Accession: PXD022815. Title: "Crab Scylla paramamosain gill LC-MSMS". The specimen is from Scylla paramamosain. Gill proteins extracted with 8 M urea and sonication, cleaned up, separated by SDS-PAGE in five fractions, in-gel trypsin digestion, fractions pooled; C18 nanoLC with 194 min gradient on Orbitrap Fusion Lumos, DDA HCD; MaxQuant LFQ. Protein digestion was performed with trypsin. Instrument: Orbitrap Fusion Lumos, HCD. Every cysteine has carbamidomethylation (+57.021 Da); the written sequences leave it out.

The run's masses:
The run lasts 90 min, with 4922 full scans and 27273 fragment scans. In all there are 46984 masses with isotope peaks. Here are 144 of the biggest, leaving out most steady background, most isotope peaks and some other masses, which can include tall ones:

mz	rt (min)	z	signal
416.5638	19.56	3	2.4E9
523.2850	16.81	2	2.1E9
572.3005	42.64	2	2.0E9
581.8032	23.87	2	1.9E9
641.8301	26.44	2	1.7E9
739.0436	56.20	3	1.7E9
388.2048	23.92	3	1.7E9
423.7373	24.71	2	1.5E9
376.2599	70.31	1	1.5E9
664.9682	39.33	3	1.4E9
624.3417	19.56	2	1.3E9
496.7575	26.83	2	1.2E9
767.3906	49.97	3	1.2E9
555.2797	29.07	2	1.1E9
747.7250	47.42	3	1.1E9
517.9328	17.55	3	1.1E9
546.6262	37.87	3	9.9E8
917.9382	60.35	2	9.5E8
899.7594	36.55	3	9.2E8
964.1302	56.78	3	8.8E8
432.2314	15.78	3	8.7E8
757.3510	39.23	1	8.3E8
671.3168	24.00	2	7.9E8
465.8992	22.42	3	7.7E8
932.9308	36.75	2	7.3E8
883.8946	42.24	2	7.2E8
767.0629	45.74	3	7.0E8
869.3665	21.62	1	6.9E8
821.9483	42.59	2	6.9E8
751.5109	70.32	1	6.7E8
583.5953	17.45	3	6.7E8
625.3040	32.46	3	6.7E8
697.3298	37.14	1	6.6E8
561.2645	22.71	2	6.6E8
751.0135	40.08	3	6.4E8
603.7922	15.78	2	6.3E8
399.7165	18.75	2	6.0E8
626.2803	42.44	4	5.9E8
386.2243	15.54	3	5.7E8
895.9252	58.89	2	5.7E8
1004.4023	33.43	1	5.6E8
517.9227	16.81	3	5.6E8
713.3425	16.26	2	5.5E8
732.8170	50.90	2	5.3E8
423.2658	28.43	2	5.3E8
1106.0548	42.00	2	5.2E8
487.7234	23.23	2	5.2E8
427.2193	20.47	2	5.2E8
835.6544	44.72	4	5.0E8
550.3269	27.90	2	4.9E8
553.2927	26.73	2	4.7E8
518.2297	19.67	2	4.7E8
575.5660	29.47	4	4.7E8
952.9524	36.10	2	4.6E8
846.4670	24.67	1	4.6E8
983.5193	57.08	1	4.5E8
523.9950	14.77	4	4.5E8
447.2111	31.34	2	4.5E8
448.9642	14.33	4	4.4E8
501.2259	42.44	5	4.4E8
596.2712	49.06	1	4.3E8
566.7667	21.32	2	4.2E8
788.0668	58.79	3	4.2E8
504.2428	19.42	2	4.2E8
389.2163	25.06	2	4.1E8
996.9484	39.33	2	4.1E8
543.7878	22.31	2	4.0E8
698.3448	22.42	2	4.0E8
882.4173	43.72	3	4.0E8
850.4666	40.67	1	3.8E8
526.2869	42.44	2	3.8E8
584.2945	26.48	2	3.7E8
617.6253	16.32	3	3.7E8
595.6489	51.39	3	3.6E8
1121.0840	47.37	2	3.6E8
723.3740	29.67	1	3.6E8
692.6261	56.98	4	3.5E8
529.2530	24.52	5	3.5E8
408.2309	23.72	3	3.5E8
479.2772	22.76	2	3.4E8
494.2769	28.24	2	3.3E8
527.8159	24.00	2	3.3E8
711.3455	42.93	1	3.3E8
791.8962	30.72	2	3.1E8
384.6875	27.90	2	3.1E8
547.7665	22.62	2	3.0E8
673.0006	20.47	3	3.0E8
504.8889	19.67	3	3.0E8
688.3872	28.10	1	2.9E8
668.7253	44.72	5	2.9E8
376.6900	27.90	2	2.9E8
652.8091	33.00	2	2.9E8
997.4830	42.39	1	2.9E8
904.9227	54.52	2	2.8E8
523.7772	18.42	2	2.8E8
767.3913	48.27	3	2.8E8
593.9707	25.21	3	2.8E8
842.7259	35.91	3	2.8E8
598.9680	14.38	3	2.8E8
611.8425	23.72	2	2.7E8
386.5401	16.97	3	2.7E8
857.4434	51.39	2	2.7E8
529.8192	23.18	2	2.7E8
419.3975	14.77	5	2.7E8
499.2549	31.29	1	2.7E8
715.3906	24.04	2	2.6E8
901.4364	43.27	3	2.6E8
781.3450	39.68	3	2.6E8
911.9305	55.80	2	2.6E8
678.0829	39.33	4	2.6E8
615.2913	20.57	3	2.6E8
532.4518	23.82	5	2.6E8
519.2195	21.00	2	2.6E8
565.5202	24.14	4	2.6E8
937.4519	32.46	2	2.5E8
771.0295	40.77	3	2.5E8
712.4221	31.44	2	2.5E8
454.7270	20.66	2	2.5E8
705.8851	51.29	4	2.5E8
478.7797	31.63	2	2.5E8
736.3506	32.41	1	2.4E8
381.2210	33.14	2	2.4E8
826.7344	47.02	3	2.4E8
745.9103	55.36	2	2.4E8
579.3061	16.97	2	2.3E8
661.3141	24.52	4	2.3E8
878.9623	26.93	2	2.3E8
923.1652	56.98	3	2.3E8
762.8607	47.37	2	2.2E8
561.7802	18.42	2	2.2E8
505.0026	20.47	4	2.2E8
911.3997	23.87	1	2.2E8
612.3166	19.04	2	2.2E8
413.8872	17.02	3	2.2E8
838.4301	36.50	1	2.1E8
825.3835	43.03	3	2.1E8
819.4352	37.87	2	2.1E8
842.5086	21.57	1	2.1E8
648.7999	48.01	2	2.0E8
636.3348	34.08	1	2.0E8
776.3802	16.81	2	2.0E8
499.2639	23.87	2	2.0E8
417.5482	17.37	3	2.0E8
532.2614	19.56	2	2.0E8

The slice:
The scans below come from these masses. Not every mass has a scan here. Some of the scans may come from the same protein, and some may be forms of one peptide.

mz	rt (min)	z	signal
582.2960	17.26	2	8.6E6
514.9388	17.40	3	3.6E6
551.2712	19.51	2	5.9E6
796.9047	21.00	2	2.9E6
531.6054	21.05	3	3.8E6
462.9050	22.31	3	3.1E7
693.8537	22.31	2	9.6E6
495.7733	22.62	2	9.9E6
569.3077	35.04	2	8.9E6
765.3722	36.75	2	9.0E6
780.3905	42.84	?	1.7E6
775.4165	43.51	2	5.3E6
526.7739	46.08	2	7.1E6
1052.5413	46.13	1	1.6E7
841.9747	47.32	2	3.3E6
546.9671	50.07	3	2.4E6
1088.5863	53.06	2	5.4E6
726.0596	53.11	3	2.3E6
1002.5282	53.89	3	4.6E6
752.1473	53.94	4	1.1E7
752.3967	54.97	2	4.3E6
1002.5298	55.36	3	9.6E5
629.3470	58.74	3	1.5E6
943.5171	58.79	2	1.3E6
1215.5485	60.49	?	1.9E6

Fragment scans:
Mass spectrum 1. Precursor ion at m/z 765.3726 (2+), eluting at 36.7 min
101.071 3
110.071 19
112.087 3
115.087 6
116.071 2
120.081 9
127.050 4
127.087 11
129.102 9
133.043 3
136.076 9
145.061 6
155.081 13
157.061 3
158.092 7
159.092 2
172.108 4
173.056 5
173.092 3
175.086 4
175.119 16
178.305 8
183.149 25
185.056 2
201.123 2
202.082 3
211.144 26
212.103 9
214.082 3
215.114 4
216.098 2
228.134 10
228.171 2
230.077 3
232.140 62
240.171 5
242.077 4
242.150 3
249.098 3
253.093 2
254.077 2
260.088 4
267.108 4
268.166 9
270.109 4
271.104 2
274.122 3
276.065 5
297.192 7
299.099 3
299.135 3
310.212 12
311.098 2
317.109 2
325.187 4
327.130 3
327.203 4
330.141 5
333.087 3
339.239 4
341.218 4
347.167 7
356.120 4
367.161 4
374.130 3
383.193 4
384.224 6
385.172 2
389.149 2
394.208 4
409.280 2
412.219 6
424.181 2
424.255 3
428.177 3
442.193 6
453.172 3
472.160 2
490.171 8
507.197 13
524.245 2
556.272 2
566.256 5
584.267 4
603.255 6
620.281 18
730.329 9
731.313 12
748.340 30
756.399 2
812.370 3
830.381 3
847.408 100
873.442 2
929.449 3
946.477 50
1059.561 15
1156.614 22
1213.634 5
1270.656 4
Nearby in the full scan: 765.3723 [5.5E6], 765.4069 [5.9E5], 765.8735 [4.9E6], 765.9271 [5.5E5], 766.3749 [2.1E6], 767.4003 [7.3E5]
Assigned peaks: 175.119 -> y1+; 232.140 -> y2+; 347.167 -> y3+; 507.197 -> y4+; 620.281 -> y5+; 748.340 -> y6+; 847.408 -> y7+; 946.477 -> y8+; 1059.561 -> y9+; 1156.614 -> y10+; 1213.634 -> y11+; 1270.656 -> y12+; 173.056 -> b2+; 260.088 -> b3+; 317.109 -> b4+; 374.130 -> b5+; 584.267 -> b7+; 158.092 -> y1-NH3+; 215.114 -> y2-NH3+; 330.141 -> y3-NH3+; 490.171 -> y4-NH3+; 603.255 -> y5-NH3+; 730.329 -> y6-H2O+; 731.313 -> y6-NH3+; 830.381 -> y7-NH3+; 929.449 -> y8-NH3+; 242.077 -> b3-H2O+; 299.099 -> b4-H2O+; 356.120 -> b5-H2O+; 453.172 -> b6-H2O+; 566.256 -> b7-H2O+; 145.061 -> a2+; 556.272 -> a7+; 127.087 -> GP-CO internal; 155.081 -> GP internal; 183.149 -> PL-CO internal; 202.082 -> SGG internal; 211.144 -> PL internal; 212.103 -> GGP internal; 228.134 -> VQ internal; 242.150 -> QL internal; 268.166 -> GPL internal; 274.122 -> LC internal; 276.065 -> CD internal; 299.135 -> SGGP internal; 310.212 -> PLV internal; 325.187 -> GGPL internal; 327.203 -> VVQ internal; 333.087 -> CDG internal; 341.218 -> VQL internal; 389.149 -> LCD internal; 409.280 -> PLVV internal; 101.071 -> Q immonium; 112.087 -> R-NH3 immonium; 133.043 -> C(cam) immonium
Suggested sequence: GDSGGPLVVQLCDGR (0.99)
Protein: Peptidase S1 domain-containing protein (O3P69_014856, A0AAW0TZH5)

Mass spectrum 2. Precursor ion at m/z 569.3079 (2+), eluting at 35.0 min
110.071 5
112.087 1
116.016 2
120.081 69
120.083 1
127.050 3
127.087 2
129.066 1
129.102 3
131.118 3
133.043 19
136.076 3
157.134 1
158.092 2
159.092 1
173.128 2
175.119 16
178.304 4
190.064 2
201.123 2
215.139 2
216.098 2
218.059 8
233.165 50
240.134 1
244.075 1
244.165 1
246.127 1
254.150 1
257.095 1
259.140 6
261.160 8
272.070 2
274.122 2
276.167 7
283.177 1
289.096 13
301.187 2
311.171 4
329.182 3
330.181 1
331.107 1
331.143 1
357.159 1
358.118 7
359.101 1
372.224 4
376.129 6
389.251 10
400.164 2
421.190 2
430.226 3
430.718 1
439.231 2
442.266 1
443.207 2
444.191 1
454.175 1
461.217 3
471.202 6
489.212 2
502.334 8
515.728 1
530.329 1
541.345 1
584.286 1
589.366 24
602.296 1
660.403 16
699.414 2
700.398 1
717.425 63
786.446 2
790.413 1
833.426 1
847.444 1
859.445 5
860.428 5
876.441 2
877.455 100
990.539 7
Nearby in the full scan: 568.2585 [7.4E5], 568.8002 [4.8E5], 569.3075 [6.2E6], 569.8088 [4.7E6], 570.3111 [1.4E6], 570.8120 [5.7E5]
Assigned peaks: 175.119 -> y1+; 276.167 -> y2+; 389.251 -> y3+; 502.334 -> y4+; 589.366 -> y5+; 660.403 -> y6+; 717.425 -> y7+; 877.455 -> y8+; 439.231 -> y8++; 990.539 -> y9+; 261.160 -> b2+; 421.190 -> b3+; 158.092 -> y1-NH3+; 259.140 -> y2-NH3+; 372.224 -> y3-NH3+; 699.414 -> y7-H2O+; 700.398 -> y7-NH3+; 859.445 -> y8-H2O+; 860.428 -> y8-NH3+; 430.226 -> y8-H2O++; 430.718 -> y8-NH3++; 233.165 -> a2+; 129.066 -> GA internal; 173.128 -> SI-CO internal; 190.064 -> CG-CO internal; 201.123 -> SI internal; 215.139 -> IT internal; 216.098 -> GAS internal; 218.059 -> CG internal; 246.127 -> LC-CO internal; 274.122 -> LC internal; 289.096 -> CGA internal; 329.182 -> GASI internal; 331.143 -> LCG internal; 376.129 -> CGAS internal; 112.087 -> R-NH3 immonium; 120.081 -> F immonium; 133.043 -> C(cam) immonium
Suggested sequence: FLCGASIITR (0.99)
Protein: Peptidase S1 domain-containing protein (O3P69_014856, A0AAW0TZH5)

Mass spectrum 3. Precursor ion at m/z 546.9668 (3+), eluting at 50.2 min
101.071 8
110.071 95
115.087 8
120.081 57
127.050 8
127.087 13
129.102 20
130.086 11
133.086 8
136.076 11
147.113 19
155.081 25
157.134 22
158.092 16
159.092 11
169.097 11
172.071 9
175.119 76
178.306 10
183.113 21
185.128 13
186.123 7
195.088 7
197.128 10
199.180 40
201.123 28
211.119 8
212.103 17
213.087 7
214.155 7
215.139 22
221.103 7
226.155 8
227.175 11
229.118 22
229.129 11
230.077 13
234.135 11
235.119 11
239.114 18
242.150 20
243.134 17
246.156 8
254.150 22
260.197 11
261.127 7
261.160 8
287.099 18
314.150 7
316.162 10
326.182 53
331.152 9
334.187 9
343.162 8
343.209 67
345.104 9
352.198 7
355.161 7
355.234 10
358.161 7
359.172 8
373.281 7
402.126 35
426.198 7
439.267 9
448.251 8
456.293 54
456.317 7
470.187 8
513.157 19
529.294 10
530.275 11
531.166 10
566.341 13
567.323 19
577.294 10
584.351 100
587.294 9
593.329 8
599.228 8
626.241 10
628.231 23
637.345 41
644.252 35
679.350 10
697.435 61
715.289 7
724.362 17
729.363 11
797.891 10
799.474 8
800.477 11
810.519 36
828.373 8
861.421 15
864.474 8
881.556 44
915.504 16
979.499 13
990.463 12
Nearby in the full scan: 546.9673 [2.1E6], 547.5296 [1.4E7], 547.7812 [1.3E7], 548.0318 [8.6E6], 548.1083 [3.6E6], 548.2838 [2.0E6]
Assigned peaks: 175.119 -> y1+; 246.156 -> y2+; 343.209 -> y3+; 456.293 -> y4+; 584.351 -> y5+; 697.435 -> y6+; 810.519 -> y7+; 881.556 -> y8+; 243.134 -> b2+; 358.161 -> b3+; 644.252 -> b6+; 828.373 -> b8+; 158.092 -> y1-NH3+; 229.129 -> y2-NH3+; 326.182 -> y3-NH3+; 439.267 -> y4-NH3+; 567.323 -> y5-NH3+; 626.241 -> b6-H2O+; 215.139 -> a2+; 287.099 -> DGN internal; 343.162 -> NDI internal; 355.234 -> LIQ internal; 402.126 -> DGND internal; 101.071 -> Q immonium
Suggested sequence: IEDGNDIALIQLPAR as its M+1 isotope (0.99)
Protein: Peptidase S1 domain-containing protein (O3P69_014856, A0AAW0TZH5)

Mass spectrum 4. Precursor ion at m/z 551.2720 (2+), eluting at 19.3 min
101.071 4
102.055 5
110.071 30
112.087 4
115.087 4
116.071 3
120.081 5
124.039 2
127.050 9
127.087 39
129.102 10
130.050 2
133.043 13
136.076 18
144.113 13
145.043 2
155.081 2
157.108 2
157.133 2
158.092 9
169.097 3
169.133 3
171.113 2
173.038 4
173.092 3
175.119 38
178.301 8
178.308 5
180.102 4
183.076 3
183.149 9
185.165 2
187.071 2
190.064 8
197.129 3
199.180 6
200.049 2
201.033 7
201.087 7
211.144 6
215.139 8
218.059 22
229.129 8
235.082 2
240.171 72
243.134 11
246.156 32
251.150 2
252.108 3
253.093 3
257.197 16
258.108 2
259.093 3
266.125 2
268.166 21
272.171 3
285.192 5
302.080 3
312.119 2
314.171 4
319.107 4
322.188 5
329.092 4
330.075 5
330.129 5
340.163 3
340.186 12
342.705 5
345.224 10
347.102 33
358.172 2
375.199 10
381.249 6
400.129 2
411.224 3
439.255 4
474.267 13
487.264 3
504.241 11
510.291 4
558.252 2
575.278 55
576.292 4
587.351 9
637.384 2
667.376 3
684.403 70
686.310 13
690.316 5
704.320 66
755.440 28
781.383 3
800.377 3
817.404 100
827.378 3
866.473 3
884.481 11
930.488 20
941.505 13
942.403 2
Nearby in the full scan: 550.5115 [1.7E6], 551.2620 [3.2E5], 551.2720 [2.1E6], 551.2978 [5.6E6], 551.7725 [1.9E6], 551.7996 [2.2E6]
Assigned peaks: 175.119 -> y1+; 246.156 -> y2+; 345.224 -> y3+; 474.267 -> y4+; 587.351 -> y5+; 684.403 -> y6+; 342.705 -> y6++; 755.440 -> y7+; 884.481 -> y8+; 941.505 -> y9+; 218.059 -> b2+; 347.102 -> b3+; 157.108 -> y1-H2O+; 158.092 -> y1-NH3+; 229.129 -> y2-NH3+; 667.376 -> y6-NH3+; 866.473 -> y8-H2O+; 200.049 -> b2-H2O+; 329.092 -> b3-H2O+; 400.129 -> b4-H2O+; 133.043 -> a1+; 190.064 -> a2+; 319.107 -> a3+; 258.108 -> GEA internal; 340.186 -> PIE internal; 411.224 -> EAPI internal; 439.255 -> PIEV internal; 510.291 -> PIEVA internal; 102.055 -> E immonium; 112.087 -> R-NH3 immonium
Suggested sequence: CGEAPIEVAR (0.99)
Protein: Peptidase S1 domain-containing protein (O3P69_014856, A0AAW0TZH5)

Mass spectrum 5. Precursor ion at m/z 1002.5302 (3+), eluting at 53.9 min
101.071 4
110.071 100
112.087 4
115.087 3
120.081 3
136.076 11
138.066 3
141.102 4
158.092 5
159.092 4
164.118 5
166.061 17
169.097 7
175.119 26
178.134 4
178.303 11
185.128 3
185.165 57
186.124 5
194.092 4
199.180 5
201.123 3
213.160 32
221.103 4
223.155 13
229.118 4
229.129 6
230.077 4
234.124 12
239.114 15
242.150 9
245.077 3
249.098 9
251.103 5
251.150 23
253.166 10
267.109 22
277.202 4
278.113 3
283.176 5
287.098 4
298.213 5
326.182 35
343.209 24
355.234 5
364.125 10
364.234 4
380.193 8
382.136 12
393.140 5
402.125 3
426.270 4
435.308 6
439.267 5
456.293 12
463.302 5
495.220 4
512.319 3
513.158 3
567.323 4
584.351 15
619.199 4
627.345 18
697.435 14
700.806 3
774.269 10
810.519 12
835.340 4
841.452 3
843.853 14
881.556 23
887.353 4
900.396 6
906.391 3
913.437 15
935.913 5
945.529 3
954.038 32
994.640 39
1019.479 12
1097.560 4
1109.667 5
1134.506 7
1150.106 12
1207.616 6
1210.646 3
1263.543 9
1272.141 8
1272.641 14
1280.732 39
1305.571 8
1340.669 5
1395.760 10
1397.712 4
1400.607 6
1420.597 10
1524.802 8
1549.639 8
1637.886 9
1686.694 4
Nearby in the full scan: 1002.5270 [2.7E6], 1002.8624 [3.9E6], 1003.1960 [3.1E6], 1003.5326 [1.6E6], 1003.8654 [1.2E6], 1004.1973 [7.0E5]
Assigned peaks: 175.119 -> y1+; 343.209 -> y3+; 456.293 -> y4+; 584.351 -> y5+; 697.435 -> y6+; 810.519 -> y7+; 881.556 -> y8+; 994.640 -> y9+; 1109.667 -> y10+; 1280.732 -> y12+; 1395.760 -> y13+; 1524.802 -> y14+; 1637.886 -> y15+; 954.038 -> y17++; 1150.106 -> y20++; 1207.616 -> y21++; 1272.141 -> y22++; 1340.669 -> y23++; 213.160 -> b2+; 463.302 -> b4+; 158.092 -> y1-NH3+; 229.129 -> y2-NH3+; 326.182 -> y3-NH3+; 439.267 -> y4-NH3+; 567.323 -> y5-NH3+; 945.529 -> y17-NH3++; 185.165 -> a2+; 435.308 -> a4+; 141.102 -> PA-CO internal; 169.097 -> PA internal; 185.128 -> IA internal; 201.123 -> DL-CO internal; 223.155 -> IH-CO internal; 229.118 -> DL internal; 230.077 -> ND internal; 239.114 -> HE-CO internal; 242.150 -> IQ internal; 245.077 -> ED internal; 249.098 -> HE-H2O internal; 251.150 -> IH internal; 267.109 -> HE internal; 278.113 -> YN internal; 287.098 -> DGN internal; 298.213 -> IAL internal; 355.234 -> LIQ internal; 364.125 -> HED-H2O internal; 364.234 -> IIH internal; 380.193 -> IHE internal; 382.136 -> HED internal; 393.140 -> DYN internal; 402.125 -> DGND internal; 426.270 -> ALIQ internal; 495.220 -> IHED internal; 512.319 -> LRIE internal; 101.071 -> Q immonium; 110.071 -> H immonium; 112.087 -> R-NH3 immonium; 136.076 -> Y immonium; 1272.641 -> y22++ iso1
Suggested sequence: VIIHEDYNDLRIEDGNDIALIQLPAR (0.99)
Protein: Peptidase S1 domain-containing protein (O3P69_014856, A0AAW0TZH5)

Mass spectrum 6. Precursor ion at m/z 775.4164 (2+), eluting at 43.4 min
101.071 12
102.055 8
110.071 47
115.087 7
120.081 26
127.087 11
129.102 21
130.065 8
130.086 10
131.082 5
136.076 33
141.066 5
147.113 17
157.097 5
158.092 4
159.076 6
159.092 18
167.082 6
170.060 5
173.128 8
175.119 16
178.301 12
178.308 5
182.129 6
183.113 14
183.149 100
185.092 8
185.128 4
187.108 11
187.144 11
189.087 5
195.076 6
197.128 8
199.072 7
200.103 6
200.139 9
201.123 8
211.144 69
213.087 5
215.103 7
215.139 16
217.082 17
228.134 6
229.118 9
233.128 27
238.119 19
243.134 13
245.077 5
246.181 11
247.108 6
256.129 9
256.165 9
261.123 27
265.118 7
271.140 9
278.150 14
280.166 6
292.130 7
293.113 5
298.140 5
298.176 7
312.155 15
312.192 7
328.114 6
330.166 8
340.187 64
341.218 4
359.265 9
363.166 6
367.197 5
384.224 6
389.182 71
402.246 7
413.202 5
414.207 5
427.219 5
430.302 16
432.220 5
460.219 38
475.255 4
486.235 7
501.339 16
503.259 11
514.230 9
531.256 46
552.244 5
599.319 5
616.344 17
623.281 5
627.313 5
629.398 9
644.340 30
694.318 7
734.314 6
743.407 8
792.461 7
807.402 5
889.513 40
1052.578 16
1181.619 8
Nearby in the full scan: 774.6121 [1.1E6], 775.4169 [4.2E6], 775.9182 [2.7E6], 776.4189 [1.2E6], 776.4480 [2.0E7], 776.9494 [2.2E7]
Assigned peaks: 147.113 -> y1+; 246.181 -> y2+; 359.265 -> y3+; 430.302 -> y4+; 501.339 -> y5+; 629.398 -> y6+; 792.461 -> y7+; 889.513 -> y8+; 1052.578 -> y9+; 1181.619 -> y10+; 159.076 -> b2+; 256.129 -> b3+; 129.102 -> y1-H2O+; 130.086 -> y1-NH3+; 141.066 -> b2-H2O+; 238.119 -> b3-H2O+; 131.082 -> a2+; 228.134 -> a3+; 101.071 -> Q immonium; 102.055 -> E immonium; 136.076 -> Y immonium
Suggested sequence: ASPLEYPYQAALVK (0.99)
Protein: Peptidase S1 domain-containing protein (O3P69_014856, A0AAW0TZH5)

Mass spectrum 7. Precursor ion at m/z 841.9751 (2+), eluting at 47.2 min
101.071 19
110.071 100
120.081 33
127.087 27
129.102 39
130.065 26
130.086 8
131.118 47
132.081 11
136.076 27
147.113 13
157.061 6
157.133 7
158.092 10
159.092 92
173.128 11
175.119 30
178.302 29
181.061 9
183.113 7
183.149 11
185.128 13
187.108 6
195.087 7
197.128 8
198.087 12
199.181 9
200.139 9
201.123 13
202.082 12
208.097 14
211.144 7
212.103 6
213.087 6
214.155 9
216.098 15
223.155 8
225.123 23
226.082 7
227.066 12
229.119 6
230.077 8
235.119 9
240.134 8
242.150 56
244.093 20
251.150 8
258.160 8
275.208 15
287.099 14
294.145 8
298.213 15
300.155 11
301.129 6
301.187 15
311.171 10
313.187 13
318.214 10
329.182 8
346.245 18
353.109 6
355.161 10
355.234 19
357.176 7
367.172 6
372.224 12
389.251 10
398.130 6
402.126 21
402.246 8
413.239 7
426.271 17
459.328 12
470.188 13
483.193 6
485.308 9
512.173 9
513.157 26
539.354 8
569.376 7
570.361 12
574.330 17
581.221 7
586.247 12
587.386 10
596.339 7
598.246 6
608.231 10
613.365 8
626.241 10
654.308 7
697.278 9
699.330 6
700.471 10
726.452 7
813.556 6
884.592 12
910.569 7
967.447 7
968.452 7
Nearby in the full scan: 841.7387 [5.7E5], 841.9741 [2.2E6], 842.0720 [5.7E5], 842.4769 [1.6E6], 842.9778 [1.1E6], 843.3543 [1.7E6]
Assigned peaks: -
Suggested sequence: unassigned

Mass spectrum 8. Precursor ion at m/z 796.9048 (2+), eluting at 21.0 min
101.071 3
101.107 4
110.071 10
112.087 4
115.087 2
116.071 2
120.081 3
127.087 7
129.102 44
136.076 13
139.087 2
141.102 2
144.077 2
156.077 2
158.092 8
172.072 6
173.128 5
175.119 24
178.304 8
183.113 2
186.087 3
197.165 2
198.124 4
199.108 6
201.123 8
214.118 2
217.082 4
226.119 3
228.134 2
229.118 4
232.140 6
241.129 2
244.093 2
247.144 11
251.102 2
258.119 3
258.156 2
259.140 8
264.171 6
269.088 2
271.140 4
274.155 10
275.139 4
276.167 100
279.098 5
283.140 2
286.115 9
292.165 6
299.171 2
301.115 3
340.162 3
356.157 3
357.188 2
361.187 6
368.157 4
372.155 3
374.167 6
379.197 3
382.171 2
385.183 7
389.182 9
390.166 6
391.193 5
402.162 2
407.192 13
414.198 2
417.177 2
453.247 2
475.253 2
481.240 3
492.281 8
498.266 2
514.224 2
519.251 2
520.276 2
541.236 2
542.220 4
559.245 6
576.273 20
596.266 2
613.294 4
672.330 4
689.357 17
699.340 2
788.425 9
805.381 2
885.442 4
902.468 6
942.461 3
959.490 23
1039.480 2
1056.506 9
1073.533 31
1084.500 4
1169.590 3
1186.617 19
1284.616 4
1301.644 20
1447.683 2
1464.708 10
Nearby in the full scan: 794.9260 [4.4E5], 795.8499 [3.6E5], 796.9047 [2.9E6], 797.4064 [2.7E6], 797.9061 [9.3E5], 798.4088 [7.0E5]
Assigned peaks: 175.119 -> y1+; 276.167 -> y2+; 391.193 -> y3+; 519.251 -> y4+; 576.273 -> y5+; 689.357 -> y6+; 788.425 -> y7+; 902.468 -> y8+; 959.490 -> y9+; 1073.533 -> y10+; 1186.617 -> y11+; 1301.644 -> y12+; 1464.708 -> y13+; 292.165 -> b2+; 407.192 -> b3+; 520.276 -> b4+; 805.381 -> b7+; 158.092 -> y1-NH3+; 258.156 -> y2-H2O+; 259.140 -> y2-NH3+; 374.167 -> y3-NH3+; 559.245 -> y5-NH3+; 672.330 -> y6-NH3+; 885.442 -> y8-NH3+; 942.461 -> y9-NH3+; 1056.506 -> y10-NH3+; 1169.590 -> y11-NH3+; 1284.616 -> y12-NH3+; 1447.683 -> y13-NH3+; 274.155 -> b2-H2O+; 275.139 -> b2-NH3+; 389.182 -> b3-H2O+; 390.166 -> b3-NH3+; 101.107 -> a1+; 264.171 -> a2+; 379.197 -> a3+; 492.281 -> a4+; 144.077 -> NG-CO internal; 172.072 -> NG internal; 186.087 -> GQ internal; 201.123 -> DI-CO internal; 214.118 -> NV internal; 217.082 -> DT internal; 228.134 -> IN internal; 229.118 -> DI internal; 244.093 -> QD internal; 251.102 -> YD-CO internal; 271.140 -> GNV internal; 279.098 -> YD internal; 286.115 -> NGN internal; 299.171 -> IGQ internal; 301.115 -> GQD internal; 385.183 -> NGNV internal; 402.162 -> GQDT internal; 414.198 -> IGQD internal; 101.071 -> Q immonium; 112.087 -> R-NH3 immonium; 136.076 -> Y immonium
Suggested sequence: KYDINGNVIGQDTR (0.99)
Protein: Peptidase S1 domain-containing protein (O3P69_014856, A0AAW0TZH5)

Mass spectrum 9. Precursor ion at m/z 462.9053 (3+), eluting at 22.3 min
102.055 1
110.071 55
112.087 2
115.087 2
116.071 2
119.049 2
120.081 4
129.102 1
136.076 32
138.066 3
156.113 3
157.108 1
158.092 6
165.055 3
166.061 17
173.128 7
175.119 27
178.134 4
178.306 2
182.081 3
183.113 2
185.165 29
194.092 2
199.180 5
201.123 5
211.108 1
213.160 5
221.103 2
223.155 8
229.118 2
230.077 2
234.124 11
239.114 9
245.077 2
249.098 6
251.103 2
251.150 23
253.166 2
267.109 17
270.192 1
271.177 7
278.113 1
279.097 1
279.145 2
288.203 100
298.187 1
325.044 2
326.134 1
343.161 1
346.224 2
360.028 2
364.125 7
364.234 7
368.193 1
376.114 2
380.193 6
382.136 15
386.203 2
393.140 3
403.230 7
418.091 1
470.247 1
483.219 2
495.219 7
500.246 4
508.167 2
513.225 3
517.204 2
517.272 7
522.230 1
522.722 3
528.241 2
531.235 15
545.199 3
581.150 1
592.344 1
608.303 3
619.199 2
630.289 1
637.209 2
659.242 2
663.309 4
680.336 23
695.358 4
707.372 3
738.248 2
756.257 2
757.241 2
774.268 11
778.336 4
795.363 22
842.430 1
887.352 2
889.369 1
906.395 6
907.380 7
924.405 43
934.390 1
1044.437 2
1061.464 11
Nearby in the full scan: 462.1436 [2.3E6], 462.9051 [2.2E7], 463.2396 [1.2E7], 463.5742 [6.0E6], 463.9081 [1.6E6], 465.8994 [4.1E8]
Against scan 5, the neutral mass is about 1618.87 Da lighter. Recurring here: that scan's b2+ and y1+. Shifted by that mass, divided by the ion's charge: scan 5's y23++ to 531.235 (y8++ here).
Assigned peaks: 175.119 -> y1+; 288.203 -> y2+; 403.230 -> y3+; 517.272 -> y4+; 680.336 -> y5+; 795.363 -> y6+; 924.405 -> y7+; 1061.464 -> y8+; 531.235 -> y8++; 213.160 -> b2+; 592.344 -> b5+; 707.372 -> b6+; 157.108 -> y1-H2O+; 158.092 -> y1-NH3+; 270.192 -> y2-H2O+; 271.177 -> y2-NH3+; 386.203 -> y3-NH3+; 500.246 -> y4-NH3+; 663.309 -> y5-NH3+; 778.336 -> y6-NH3+; 906.395 -> y7-H2O+; 907.380 -> y7-NH3+; 1044.437 -> y8-NH3+; 522.230 -> y8-H2O++; 522.722 -> y8-NH3++; 185.165 -> a2+; 201.123 -> DL-CO internal; 223.155 -> IH-CO internal; 229.118 -> DL internal; 230.077 -> ND internal; 239.114 -> HE-CO internal; 245.077 -> ED internal; 249.098 -> HE-H2O internal; 251.103 -> DY-CO internal; 251.150 -> IH internal; 267.109 -> HE internal; 278.113 -> YN internal; 279.097 -> DY internal; 343.161 -> NDL internal; 364.125 -> HED-H2O internal; 364.234 -> IIH internal; 380.193 -> IHE internal; 382.136 -> HED internal; 393.140 -> DYN internal; 495.219 -> IHED internal; 508.167 -> DYND internal; 545.199 -> HEDY internal; 102.055 -> E immonium; 110.071 -> H immonium; 112.087 -> R-NH3 immonium; 136.076 -> Y immonium
Suggested sequence: VIIHEDYNDLR (0.99)
Protein: Peptidase S1 domain-containing protein (O3P69_014856, A0AAW0TZH5)

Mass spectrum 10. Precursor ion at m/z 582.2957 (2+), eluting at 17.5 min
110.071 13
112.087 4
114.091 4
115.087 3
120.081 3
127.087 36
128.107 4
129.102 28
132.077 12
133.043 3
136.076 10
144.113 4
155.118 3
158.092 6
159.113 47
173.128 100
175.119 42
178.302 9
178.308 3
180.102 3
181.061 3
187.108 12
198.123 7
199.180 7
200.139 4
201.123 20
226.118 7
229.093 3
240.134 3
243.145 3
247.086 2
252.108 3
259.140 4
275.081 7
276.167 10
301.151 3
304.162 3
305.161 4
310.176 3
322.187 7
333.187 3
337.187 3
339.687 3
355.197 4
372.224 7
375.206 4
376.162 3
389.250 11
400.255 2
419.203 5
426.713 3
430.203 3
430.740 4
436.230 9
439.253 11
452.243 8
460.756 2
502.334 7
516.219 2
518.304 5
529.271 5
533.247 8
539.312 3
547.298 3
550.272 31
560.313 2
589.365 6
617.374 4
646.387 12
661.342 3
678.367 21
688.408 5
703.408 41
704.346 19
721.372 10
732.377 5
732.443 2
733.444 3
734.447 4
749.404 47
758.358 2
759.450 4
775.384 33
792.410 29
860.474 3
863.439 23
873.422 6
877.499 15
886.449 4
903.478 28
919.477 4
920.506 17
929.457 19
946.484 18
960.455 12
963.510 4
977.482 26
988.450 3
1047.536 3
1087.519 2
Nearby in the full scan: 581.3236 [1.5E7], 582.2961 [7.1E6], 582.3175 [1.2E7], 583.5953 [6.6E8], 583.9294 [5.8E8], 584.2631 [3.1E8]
Assigned peaks: 175.119 -> y1+; 276.167 -> y2+; 389.250 -> y3+; 502.334 -> y4+; 589.365 -> y5+; 646.387 -> y6+; 703.408 -> y7+; 863.439 -> y8+; 977.482 -> y9+; 187.108 -> b2+; 301.151 -> b3+; 158.092 -> y1-NH3+; 259.140 -> y2-NH3+; 372.224 -> y3-NH3+; 960.455 -> y9-NH3+; 159.113 -> a2+; 275.081 -> CGG internal; 112.087 -> R-NH3 immonium; 133.043 -> C(cam) immonium
Suggested sequence: SVNCGGSIITR (0.99)
Protein: Peptidase S1 domain-containing protein (O3P69_014856, A0AAW0TZH5)

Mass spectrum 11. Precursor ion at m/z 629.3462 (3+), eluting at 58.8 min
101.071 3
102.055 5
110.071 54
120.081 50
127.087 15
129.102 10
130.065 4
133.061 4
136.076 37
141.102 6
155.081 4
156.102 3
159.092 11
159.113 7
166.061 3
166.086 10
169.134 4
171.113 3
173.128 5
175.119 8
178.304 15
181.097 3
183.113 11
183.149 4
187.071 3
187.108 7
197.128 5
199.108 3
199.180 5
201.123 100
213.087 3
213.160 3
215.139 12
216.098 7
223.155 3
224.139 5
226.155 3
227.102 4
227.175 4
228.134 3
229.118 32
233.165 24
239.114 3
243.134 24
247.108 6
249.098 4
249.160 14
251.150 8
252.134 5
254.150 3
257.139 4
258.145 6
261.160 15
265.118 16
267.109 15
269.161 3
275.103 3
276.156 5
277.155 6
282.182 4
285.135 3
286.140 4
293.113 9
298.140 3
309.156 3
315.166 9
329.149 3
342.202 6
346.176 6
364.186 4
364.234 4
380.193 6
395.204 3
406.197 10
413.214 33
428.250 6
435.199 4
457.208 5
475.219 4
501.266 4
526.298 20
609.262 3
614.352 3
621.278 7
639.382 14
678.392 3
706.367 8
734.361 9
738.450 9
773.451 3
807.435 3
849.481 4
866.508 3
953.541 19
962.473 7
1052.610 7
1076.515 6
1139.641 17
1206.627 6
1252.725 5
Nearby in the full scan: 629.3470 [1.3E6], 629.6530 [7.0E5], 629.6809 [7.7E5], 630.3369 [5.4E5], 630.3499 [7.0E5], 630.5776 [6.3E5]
Assigned peaks: 276.156 -> y2+; 413.214 -> y3+; 526.298 -> y4+; 639.382 -> y5+; 738.450 -> y6+; 866.508 -> y7+; 953.541 -> y8+; 1052.610 -> y9+; 1139.641 -> y10+; 1252.725 -> y11+; 229.118 -> b2+; 342.202 -> b3+; 129.102 -> y1-H2O+; 258.145 -> y2-H2O+; 395.204 -> y3-H2O+; 849.481 -> y7-NH3+; 201.123 -> a2+; 315.166 -> VSQ internal; 346.176 -> YLS-H2O internal; 364.186 -> YLS internal; 364.234 -> IIH internal; 380.193 -> IHE internal; 406.197 -> LEY internal; 428.250 -> SQVI internal; 101.071 -> Q immonium; 102.055 -> E immonium; 110.071 -> H immonium; 136.076 -> Y immonium
Suggested sequence: DLLEYLSVSQVIIHEK (0.99)
Protein: Peptidase S1 domain-containing protein (O3P69_014856, A0AAW0TZH5)

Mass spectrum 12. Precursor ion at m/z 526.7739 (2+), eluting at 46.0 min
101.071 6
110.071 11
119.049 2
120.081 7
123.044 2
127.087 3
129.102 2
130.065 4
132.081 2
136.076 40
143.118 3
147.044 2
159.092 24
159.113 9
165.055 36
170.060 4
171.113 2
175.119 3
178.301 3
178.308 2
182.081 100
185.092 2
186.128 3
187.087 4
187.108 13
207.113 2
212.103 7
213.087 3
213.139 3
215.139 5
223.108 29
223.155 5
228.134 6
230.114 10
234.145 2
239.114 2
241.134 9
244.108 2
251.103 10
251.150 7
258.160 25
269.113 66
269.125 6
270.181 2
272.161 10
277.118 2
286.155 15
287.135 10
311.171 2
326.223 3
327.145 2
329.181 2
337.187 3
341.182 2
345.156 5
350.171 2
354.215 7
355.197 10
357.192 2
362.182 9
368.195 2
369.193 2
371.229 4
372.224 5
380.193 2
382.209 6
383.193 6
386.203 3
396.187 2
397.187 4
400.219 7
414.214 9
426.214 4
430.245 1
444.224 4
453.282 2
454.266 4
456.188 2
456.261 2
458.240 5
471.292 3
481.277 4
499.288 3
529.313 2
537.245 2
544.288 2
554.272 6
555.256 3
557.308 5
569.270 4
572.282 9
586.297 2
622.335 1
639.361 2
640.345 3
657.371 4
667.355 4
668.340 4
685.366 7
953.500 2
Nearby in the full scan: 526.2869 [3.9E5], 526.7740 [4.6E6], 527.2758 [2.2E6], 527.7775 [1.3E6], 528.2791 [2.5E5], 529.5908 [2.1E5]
Assigned peaks: 182.081 -> y1+; 269.113 -> y2+; 286.155 -> b2+; 414.214 -> b3+; 572.282 -> b5+; 685.366 -> b6+; 251.103 -> y2-H2O+; 350.171 -> y3-H2O+; 397.187 -> b3-NH3+; 554.272 -> b5-H2O+; 555.256 -> b5-NH3+; 667.355 -> b6-H2O+; 668.340 -> b6-NH3+; 258.160 -> a2+; 544.288 -> a5+; 657.371 -> a6+; 143.118 -> GI-CO internal; 159.113 -> VS-CO internal; 171.113 -> GI internal; 187.108 -> VS internal; 212.103 -> QT-H2O internal; 228.134 -> VQ internal; 230.114 -> QT internal; 269.125 -> QTG-H2O internal; 270.181 -> GIV internal; 272.161 -> TGI internal; 287.135 -> QTG internal; 311.171 -> VQT-H2O internal; 329.181 -> VQT internal; 371.229 -> TGIV internal; 386.203 -> VQTG internal; 400.219 -> QTGI internal; 101.071 -> Q immonium; 136.076 -> Y immonium; 159.092 -> W immonium
Suggested sequence: WVQTGIVSY (0.99)
Protein: Peptidase S1 domain-containing protein (O3P69_014856, A0AAW0TZH5)

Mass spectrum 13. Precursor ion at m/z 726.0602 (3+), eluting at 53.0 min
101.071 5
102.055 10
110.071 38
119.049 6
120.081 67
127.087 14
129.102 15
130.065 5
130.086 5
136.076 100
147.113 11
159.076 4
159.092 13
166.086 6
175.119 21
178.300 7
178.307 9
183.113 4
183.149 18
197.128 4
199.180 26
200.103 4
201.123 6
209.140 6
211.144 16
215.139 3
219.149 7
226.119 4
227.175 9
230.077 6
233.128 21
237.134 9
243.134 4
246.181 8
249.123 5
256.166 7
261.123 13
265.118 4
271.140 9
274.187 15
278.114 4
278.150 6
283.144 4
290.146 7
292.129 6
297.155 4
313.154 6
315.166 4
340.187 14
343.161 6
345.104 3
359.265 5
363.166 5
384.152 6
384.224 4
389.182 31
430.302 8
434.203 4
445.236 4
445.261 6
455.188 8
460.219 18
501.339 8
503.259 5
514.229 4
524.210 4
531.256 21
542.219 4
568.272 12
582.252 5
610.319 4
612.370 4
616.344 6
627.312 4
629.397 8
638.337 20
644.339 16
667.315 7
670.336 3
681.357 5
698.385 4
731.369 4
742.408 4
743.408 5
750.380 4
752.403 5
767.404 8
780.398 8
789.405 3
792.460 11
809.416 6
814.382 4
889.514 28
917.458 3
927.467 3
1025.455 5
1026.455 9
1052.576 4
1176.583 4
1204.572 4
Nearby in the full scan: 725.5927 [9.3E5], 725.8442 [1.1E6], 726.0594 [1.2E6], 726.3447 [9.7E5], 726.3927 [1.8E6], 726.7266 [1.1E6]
Against scan 6, the neutral mass is about 626.34 Da heavier. Recurring here: that scan's y2+, y3+, y4+, y5+, y6+, y7+, y8+ and y9+.
Assigned peaks: 147.113 -> y1+; 246.181 -> y2+; 359.265 -> y3+; 430.302 -> y4+; 501.339 -> y5+; 629.397 -> y6+; 792.460 -> y7+; 889.514 -> y8+; 445.261 -> y8++; 1052.576 -> y9+; 227.175 -> b2+; 698.385 -> b7+; 129.102 -> y1-H2O+; 130.086 -> y1-NH3+; 612.370 -> y6-NH3+; 610.319 -> b6-NH3+; 681.357 -> b7-NH3+; 767.404 -> b8-H2O+; 199.180 -> a2+; 230.077 -> GGD internal; 256.166 -> AAL internal; 271.140 -> QAA internal; 340.187 -> PLE internal; 343.161 -> IGGD internal; 363.166 -> YQA internal; 384.224 -> QAAL internal; 389.182 -> PYQ internal; 434.203 -> YQAA internal; 460.219 -> PYQA internal; 531.256 -> PYQAA internal; 644.339 -> PYQAAL internal; 101.071 -> Q immonium; 102.055 -> E immonium; 136.076 -> Y immonium
Suggested sequence: IIGGDK(+43.01)ASPLEYPYQAALVK (0.85); or another sequence or form (0.15)
Protein: Peptidase S1 domain-containing protein (O3P69_014856, A0AAW0TZH5)

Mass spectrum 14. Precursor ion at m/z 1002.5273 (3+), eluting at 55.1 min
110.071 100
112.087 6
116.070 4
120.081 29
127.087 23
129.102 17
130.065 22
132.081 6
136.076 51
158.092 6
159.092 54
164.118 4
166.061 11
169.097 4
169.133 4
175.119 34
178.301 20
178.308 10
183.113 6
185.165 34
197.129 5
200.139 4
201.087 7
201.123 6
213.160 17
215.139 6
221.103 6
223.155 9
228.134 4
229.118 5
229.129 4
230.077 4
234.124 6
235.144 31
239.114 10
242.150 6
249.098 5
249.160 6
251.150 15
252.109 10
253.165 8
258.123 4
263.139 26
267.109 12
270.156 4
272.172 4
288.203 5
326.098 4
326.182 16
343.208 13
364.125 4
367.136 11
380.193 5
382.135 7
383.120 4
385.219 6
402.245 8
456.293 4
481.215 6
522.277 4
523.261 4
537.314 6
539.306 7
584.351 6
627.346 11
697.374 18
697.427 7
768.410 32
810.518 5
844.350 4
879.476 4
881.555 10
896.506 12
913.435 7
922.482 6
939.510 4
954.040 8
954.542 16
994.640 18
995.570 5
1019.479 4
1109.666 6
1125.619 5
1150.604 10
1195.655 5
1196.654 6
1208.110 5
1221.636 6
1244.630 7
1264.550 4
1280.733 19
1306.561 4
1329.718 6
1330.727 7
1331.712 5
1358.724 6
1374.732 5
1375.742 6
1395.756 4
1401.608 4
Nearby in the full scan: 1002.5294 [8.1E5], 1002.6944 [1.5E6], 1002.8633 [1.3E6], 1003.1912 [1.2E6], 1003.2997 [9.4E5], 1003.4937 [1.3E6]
The same precursor as scan 5. Recurring here: that scan's y5+, y7+, y8+, y9+, y10+, y12+, y13+ and y17++.
Assigned peaks: 175.119 -> y1+; 343.208 -> y3+; 456.293 -> y4+; 584.351 -> y5+; 810.518 -> y7+; 881.555 -> y8+; 994.640 -> y9+; 1109.666 -> y10+; 1280.733 -> y12+; 1395.756 -> y13+; 954.040 -> y17++; 213.160 -> b2+; 158.092 -> y1-NH3+; 229.129 -> y2-NH3+; 326.182 -> y3-NH3+; 185.165 -> a2+; 364.125 -> HED-H2O internal; 380.193 -> IHE internal; 382.135 -> HED internal; 385.219 -> DLR internal; 110.071 -> H immonium; 112.087 -> R-NH3 immonium; 136.076 -> Y immonium; 954.542 -> y17++ iso1
Suggested sequence: VIIHEDYNDLRIEDGNDIALIQLPAR (0.99)
Protein: Peptidase S1 domain-containing protein (O3P69_014856, A0AAW0TZH5)

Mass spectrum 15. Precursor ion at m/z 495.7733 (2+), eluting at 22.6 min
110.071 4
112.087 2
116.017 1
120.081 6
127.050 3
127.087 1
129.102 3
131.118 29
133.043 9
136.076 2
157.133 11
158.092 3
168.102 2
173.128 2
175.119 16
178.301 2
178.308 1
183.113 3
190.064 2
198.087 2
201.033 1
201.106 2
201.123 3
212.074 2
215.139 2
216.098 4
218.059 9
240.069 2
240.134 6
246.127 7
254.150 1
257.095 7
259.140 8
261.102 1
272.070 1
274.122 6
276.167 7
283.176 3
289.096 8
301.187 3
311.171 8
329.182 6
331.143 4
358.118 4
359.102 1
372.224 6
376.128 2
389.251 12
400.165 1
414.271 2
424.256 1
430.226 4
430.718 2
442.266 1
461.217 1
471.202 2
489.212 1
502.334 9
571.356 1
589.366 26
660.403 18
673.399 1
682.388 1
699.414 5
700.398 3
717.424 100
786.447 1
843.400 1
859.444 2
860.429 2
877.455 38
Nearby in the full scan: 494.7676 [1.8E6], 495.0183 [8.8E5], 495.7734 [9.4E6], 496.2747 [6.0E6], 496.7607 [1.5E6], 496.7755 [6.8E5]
Relative to scan 2, this peptide measures about 147.07 Da lighter. Recurring here: that scan's y1+, y2+, y3+, y4+, y5+, y6+, y7+ and y8+. Moved by the same mass: scan 2's b3+ to 274.122 (b2+ here).
Assigned peaks: 175.119 -> y1+; 276.167 -> y2+; 389.251 -> y3+; 502.334 -> y4+; 589.366 -> y5+; 660.403 -> y6+; 717.424 -> y7+; 877.455 -> y8+; 274.122 -> b2+; 331.143 -> b3+; 489.212 -> b5+; 158.092 -> y1-NH3+; 259.140 -> y2-NH3+; 372.224 -> y3-NH3+; 571.356 -> y5-H2O+; 699.414 -> y7-H2O+; 700.398 -> y7-NH3+; 859.444 -> y8-H2O+; 860.429 -> y8-NH3+; 430.226 -> y8-H2O++; 430.718 -> y8-NH3++; 471.202 -> b5-H2O+; 246.127 -> a2+; 461.217 -> a5+; 173.128 -> SI-CO internal; 183.113 -> SI-H2O internal; 190.064 -> CG-CO internal; 198.087 -> GAS-H2O internal; 201.123 -> SI internal; 215.139 -> IT internal; 216.098 -> GAS internal; 218.059 -> CG internal; 289.096 -> CGA internal; 329.182 -> GASI internal; 376.128 -> CGAS internal; 112.087 -> R-NH3 immonium; 133.043 -> C(cam) immonium
Suggested sequence: LCGASIITR (0.99)
Protein: Peptidase S1 domain-containing protein (O3P69_014856, A0AAW0TZH5)

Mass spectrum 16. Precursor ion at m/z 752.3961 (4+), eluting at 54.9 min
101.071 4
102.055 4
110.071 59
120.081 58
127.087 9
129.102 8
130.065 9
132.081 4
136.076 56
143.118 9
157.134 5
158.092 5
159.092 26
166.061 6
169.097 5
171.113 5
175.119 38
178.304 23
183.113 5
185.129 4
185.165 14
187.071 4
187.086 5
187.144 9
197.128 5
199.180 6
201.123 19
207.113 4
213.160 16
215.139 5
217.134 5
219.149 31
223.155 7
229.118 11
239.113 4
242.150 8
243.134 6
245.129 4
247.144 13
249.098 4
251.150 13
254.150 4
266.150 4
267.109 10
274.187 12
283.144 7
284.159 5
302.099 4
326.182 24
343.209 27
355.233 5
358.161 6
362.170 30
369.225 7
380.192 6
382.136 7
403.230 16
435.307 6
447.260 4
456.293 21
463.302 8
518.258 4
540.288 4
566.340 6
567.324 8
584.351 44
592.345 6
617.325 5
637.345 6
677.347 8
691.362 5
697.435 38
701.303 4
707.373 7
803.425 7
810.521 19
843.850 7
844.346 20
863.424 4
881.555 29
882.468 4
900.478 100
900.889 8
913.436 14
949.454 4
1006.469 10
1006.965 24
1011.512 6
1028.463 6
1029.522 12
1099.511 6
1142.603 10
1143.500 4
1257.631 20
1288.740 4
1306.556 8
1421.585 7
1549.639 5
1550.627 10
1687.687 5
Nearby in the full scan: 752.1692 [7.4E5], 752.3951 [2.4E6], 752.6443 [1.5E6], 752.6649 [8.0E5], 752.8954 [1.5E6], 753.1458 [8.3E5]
Relative to scan 5, this peptide measures about 0.99 Da heavier. Shared peaks include that scan's b4+, y1+, y3+, y4+, y5+, y6+, y7+ and y8+.
Assigned peaks: 175.119 -> y1+; 343.209 -> y3+; 456.293 -> y4+; 584.351 -> y5+; 697.435 -> y6+; 810.521 -> y7+; 881.555 -> y8+; 213.160 -> b2+; 463.302 -> b4+; 592.345 -> b5+; 707.373 -> b6+; 1099.511 -> b9+; 863.424 -> b14++; 949.454 -> b16++; 1006.965 -> b17++; 158.092 -> y1-NH3+; 326.182 -> y3-NH3+; 567.324 -> y5-NH3+; 185.165 -> a2+; 435.307 -> a4+; 302.099 -> EDG internal; 355.233 -> LIQ internal; 358.161 -> IED internal; 380.192 -> IHE internal; 382.136 -> HED internal; 101.071 -> Q immonium; 102.055 -> E immonium; 110.071 -> H immonium; 136.076 -> Y immonium
Suggested sequence: VIIHEDYNDLRIEDGN(+0.98)DIALIQLPAR (0.65); or VIIHEDYNDLRIEDGNDIALIQLPAR as its M+1 isotope (0.30)
Protein: Peptidase S1 domain-containing protein (O3P69_014856, A0AAW0TZH5)

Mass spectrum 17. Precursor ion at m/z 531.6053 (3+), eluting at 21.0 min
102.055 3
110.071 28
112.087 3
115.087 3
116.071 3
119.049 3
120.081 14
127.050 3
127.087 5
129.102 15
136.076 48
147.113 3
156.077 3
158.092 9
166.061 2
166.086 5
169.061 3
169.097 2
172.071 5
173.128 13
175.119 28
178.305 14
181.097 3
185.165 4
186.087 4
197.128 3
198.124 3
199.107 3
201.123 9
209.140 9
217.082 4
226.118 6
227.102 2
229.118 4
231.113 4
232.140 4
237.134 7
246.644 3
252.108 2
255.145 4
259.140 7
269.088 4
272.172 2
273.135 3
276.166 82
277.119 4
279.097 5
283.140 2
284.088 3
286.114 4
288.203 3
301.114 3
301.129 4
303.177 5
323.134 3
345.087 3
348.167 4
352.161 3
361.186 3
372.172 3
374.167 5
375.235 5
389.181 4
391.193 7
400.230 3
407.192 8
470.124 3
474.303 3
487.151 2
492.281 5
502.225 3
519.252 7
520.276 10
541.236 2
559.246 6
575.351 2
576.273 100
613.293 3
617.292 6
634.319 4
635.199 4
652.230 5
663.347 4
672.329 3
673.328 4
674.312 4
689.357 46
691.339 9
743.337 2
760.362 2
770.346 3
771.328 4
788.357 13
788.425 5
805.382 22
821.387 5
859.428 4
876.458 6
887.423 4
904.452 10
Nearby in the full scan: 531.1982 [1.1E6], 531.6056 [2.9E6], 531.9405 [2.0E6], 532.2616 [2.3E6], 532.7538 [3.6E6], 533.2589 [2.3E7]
Same neutral mass as scan 8, at another charge and at about the same time. Shared peaks include scan 8's b7+, y1+, y2+, y3+, y4+, y5+, y6+ and y7+.
Assigned peaks: 175.119 -> y1+; 276.166 -> y2+; 391.193 -> y3+; 519.252 -> y4+; 576.273 -> y5+; 689.357 -> y6+; 788.425 -> y7+; 407.192 -> b3+; 520.276 -> b4+; 634.319 -> b5+; 691.339 -> b6+; 805.382 -> b7+; 904.452 -> b8+; 158.092 -> y1-NH3+; 259.140 -> y2-NH3+; 374.167 -> y3-NH3+; 502.225 -> y4-NH3+; 559.246 -> y5-NH3+; 672.329 -> y6-NH3+; 389.181 -> b3-H2O+; 617.292 -> b5-NH3+; 673.328 -> b6-H2O+; 674.312 -> b6-NH3+; 788.357 -> b7-NH3+; 887.423 -> b8-NH3+; 492.281 -> a4+; 663.347 -> a6+; 876.458 -> a8+; 172.071 -> NG internal; 186.087 -> GQ internal; 201.123 -> DI-CO internal; 217.082 -> DT internal; 229.118 -> DI internal; 279.097 -> YD internal; 286.114 -> NGN internal; 301.114 -> GQD internal; 112.087 -> R-NH3 immonium; 136.076 -> Y immonium
Suggested sequence: KYDINGNVIGQDTR (0.98)
Protein: Peptidase S1 domain-containing protein (O3P69_014856, A0AAW0TZH5)

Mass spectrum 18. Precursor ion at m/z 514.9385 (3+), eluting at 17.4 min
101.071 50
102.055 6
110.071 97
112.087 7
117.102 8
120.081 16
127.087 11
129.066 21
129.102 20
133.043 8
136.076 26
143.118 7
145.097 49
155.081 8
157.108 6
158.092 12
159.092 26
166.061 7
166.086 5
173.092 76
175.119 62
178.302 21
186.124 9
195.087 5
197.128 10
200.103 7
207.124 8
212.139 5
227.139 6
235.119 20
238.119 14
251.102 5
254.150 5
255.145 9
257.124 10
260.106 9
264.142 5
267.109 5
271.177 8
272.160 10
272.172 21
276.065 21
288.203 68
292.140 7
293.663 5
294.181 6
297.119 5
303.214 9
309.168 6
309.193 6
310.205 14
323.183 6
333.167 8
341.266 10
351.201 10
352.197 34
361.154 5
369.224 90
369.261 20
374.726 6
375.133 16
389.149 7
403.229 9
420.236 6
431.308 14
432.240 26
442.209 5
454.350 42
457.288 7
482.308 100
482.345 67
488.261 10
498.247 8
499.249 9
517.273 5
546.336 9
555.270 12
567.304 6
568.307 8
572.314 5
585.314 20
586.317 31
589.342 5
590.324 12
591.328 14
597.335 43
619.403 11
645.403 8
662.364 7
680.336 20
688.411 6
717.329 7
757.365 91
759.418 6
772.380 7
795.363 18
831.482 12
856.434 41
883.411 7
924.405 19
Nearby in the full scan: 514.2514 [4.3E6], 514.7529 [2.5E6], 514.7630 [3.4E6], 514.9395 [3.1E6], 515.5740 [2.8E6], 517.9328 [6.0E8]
Relative to scan 9, the neutral mass is about 156.10 Da heavier. Recurring here: that scan's y1+, y2+, y3+, y4+, y5+, y6+ and y7+. Moved by the same mass: scan 9's b2+ to 369.261 (b3+ here).
Assigned peaks: 175.119 -> y1+; 288.203 -> y2+; 403.229 -> y3+; 517.273 -> y4+; 680.336 -> y5+; 795.363 -> y6+; 924.405 -> y7+; 369.261 -> b3+; 482.345 -> b4+; 619.403 -> b5+; 310.205 -> b5++; 374.726 -> b6++; 432.240 -> b7++; 157.108 -> y1-H2O+; 158.092 -> y1-NH3+; 271.177 -> y2-NH3+; 120.081 -> b2-NH3++; 341.266 -> a3+; 454.350 -> a4+; 102.055 -> E immonium; 110.071 -> H immonium; 112.087 -> R-NH3 immonium; 136.076 -> Y immonium
Suggested sequence: RVIIHEDYNDLR (0.99)
Protein: Peptidase S1 domain-containing protein (O3P69_014856, A0AAW0TZH5)
Likely co-fragmented peptide: TAVCDIPPR [z=2] - 173.092 -> b2+; 272.160 -> b3+; 272.172 -> y2+; 369.224 -> y3+; 482.308 -> y4+; 597.335 -> y5+; 757.365 -> y6+; 856.434 -> y7+

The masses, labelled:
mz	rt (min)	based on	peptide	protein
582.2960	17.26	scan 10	SVNCGGSIITR	Peptidase S1 domain-containing protein (A0AAW0TZH5)
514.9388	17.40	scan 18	RVIIHEDYNDLR	Peptidase S1 domain-containing protein (A0AAW0TZH5)
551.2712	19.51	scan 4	CGEAPIEVAR	Peptidase S1 domain-containing protein (A0AAW0TZH5)
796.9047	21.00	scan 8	KYDINGNVIGQDTR	Peptidase S1 domain-containing protein (A0AAW0TZH5)
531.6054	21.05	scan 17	KYDINGNVIGQDTR	Peptidase S1 domain-containing protein (A0AAW0TZH5)
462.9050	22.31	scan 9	VIIHEDYNDLR	Peptidase S1 domain-containing protein (A0AAW0TZH5)
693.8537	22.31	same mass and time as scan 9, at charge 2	VIIHEDYNDLR	Peptidase S1 domain-containing protein (A0AAW0TZH5)
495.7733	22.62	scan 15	LCGASIITR	Peptidase S1 domain-containing protein (A0AAW0TZH5)
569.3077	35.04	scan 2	FLCGASIITR	Peptidase S1 domain-containing protein (A0AAW0TZH5)
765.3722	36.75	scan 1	GDSGGPLVVQLCDGR	Peptidase S1 domain-containing protein (A0AAW0TZH5)
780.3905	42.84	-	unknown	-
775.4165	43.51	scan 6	ASPLEYPYQAALVK	Peptidase S1 domain-containing protein (A0AAW0TZH5)
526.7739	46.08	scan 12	WVQTGIVSY	Peptidase S1 domain-containing protein (A0AAW0TZH5)
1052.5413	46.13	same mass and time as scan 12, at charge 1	WVQTGIVSY	Peptidase S1 domain-containing protein (A0AAW0TZH5)
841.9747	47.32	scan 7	unknown	-
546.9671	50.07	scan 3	IEDGNDIALIQLPAR as its M+1 isotope	Peptidase S1 domain-containing protein (A0AAW0TZH5)
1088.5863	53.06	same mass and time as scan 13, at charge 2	IIGGDK(+43.01)ASPLEYPYQAALVK	Peptidase S1 domain-containing protein (A0AAW0TZH5)
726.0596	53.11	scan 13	IIGGDK(+43.01)ASPLEYPYQAALVK	Peptidase S1 domain-containing protein (A0AAW0TZH5)
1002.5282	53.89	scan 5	VIIHEDYNDLRIEDGNDIALIQLPAR	Peptidase S1 domain-containing protein (A0AAW0TZH5)
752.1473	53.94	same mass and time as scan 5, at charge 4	VIIHEDYNDLRIEDGNDIALIQLPAR	Peptidase S1 domain-containing protein (A0AAW0TZH5)
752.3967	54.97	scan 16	VIIHEDYNDLRIEDGN(+0.98)DIALIQLPAR (uncertain)	Peptidase S1 domain-containing protein (A0AAW0TZH5)
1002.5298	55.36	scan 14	VIIHEDYNDLRIEDGNDIALIQLPAR	Peptidase S1 domain-containing protein (A0AAW0TZH5)
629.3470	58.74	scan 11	DLLEYLSVSQVIIHEK	Peptidase S1 domain-containing protein (A0AAW0TZH5)
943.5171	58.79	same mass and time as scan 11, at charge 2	DLLEYLSVSQVIIHEK	Peptidase S1 domain-containing protein (A0AAW0TZH5)
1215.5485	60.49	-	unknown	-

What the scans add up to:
- Scans 1, 2, 3, 4, 5, 6, 8, 9, 10, 11, 12, 13, 14, 15, 16, 17 and 18: 14 peptides of Peptidase S1 domain-containing protein (O3P69_014856, A0AAW0TZH5). These scans cover residues 131-141, 171-186, 344-353, 366-399, 405-414, 453-479 and 564-587 of its 618 residues.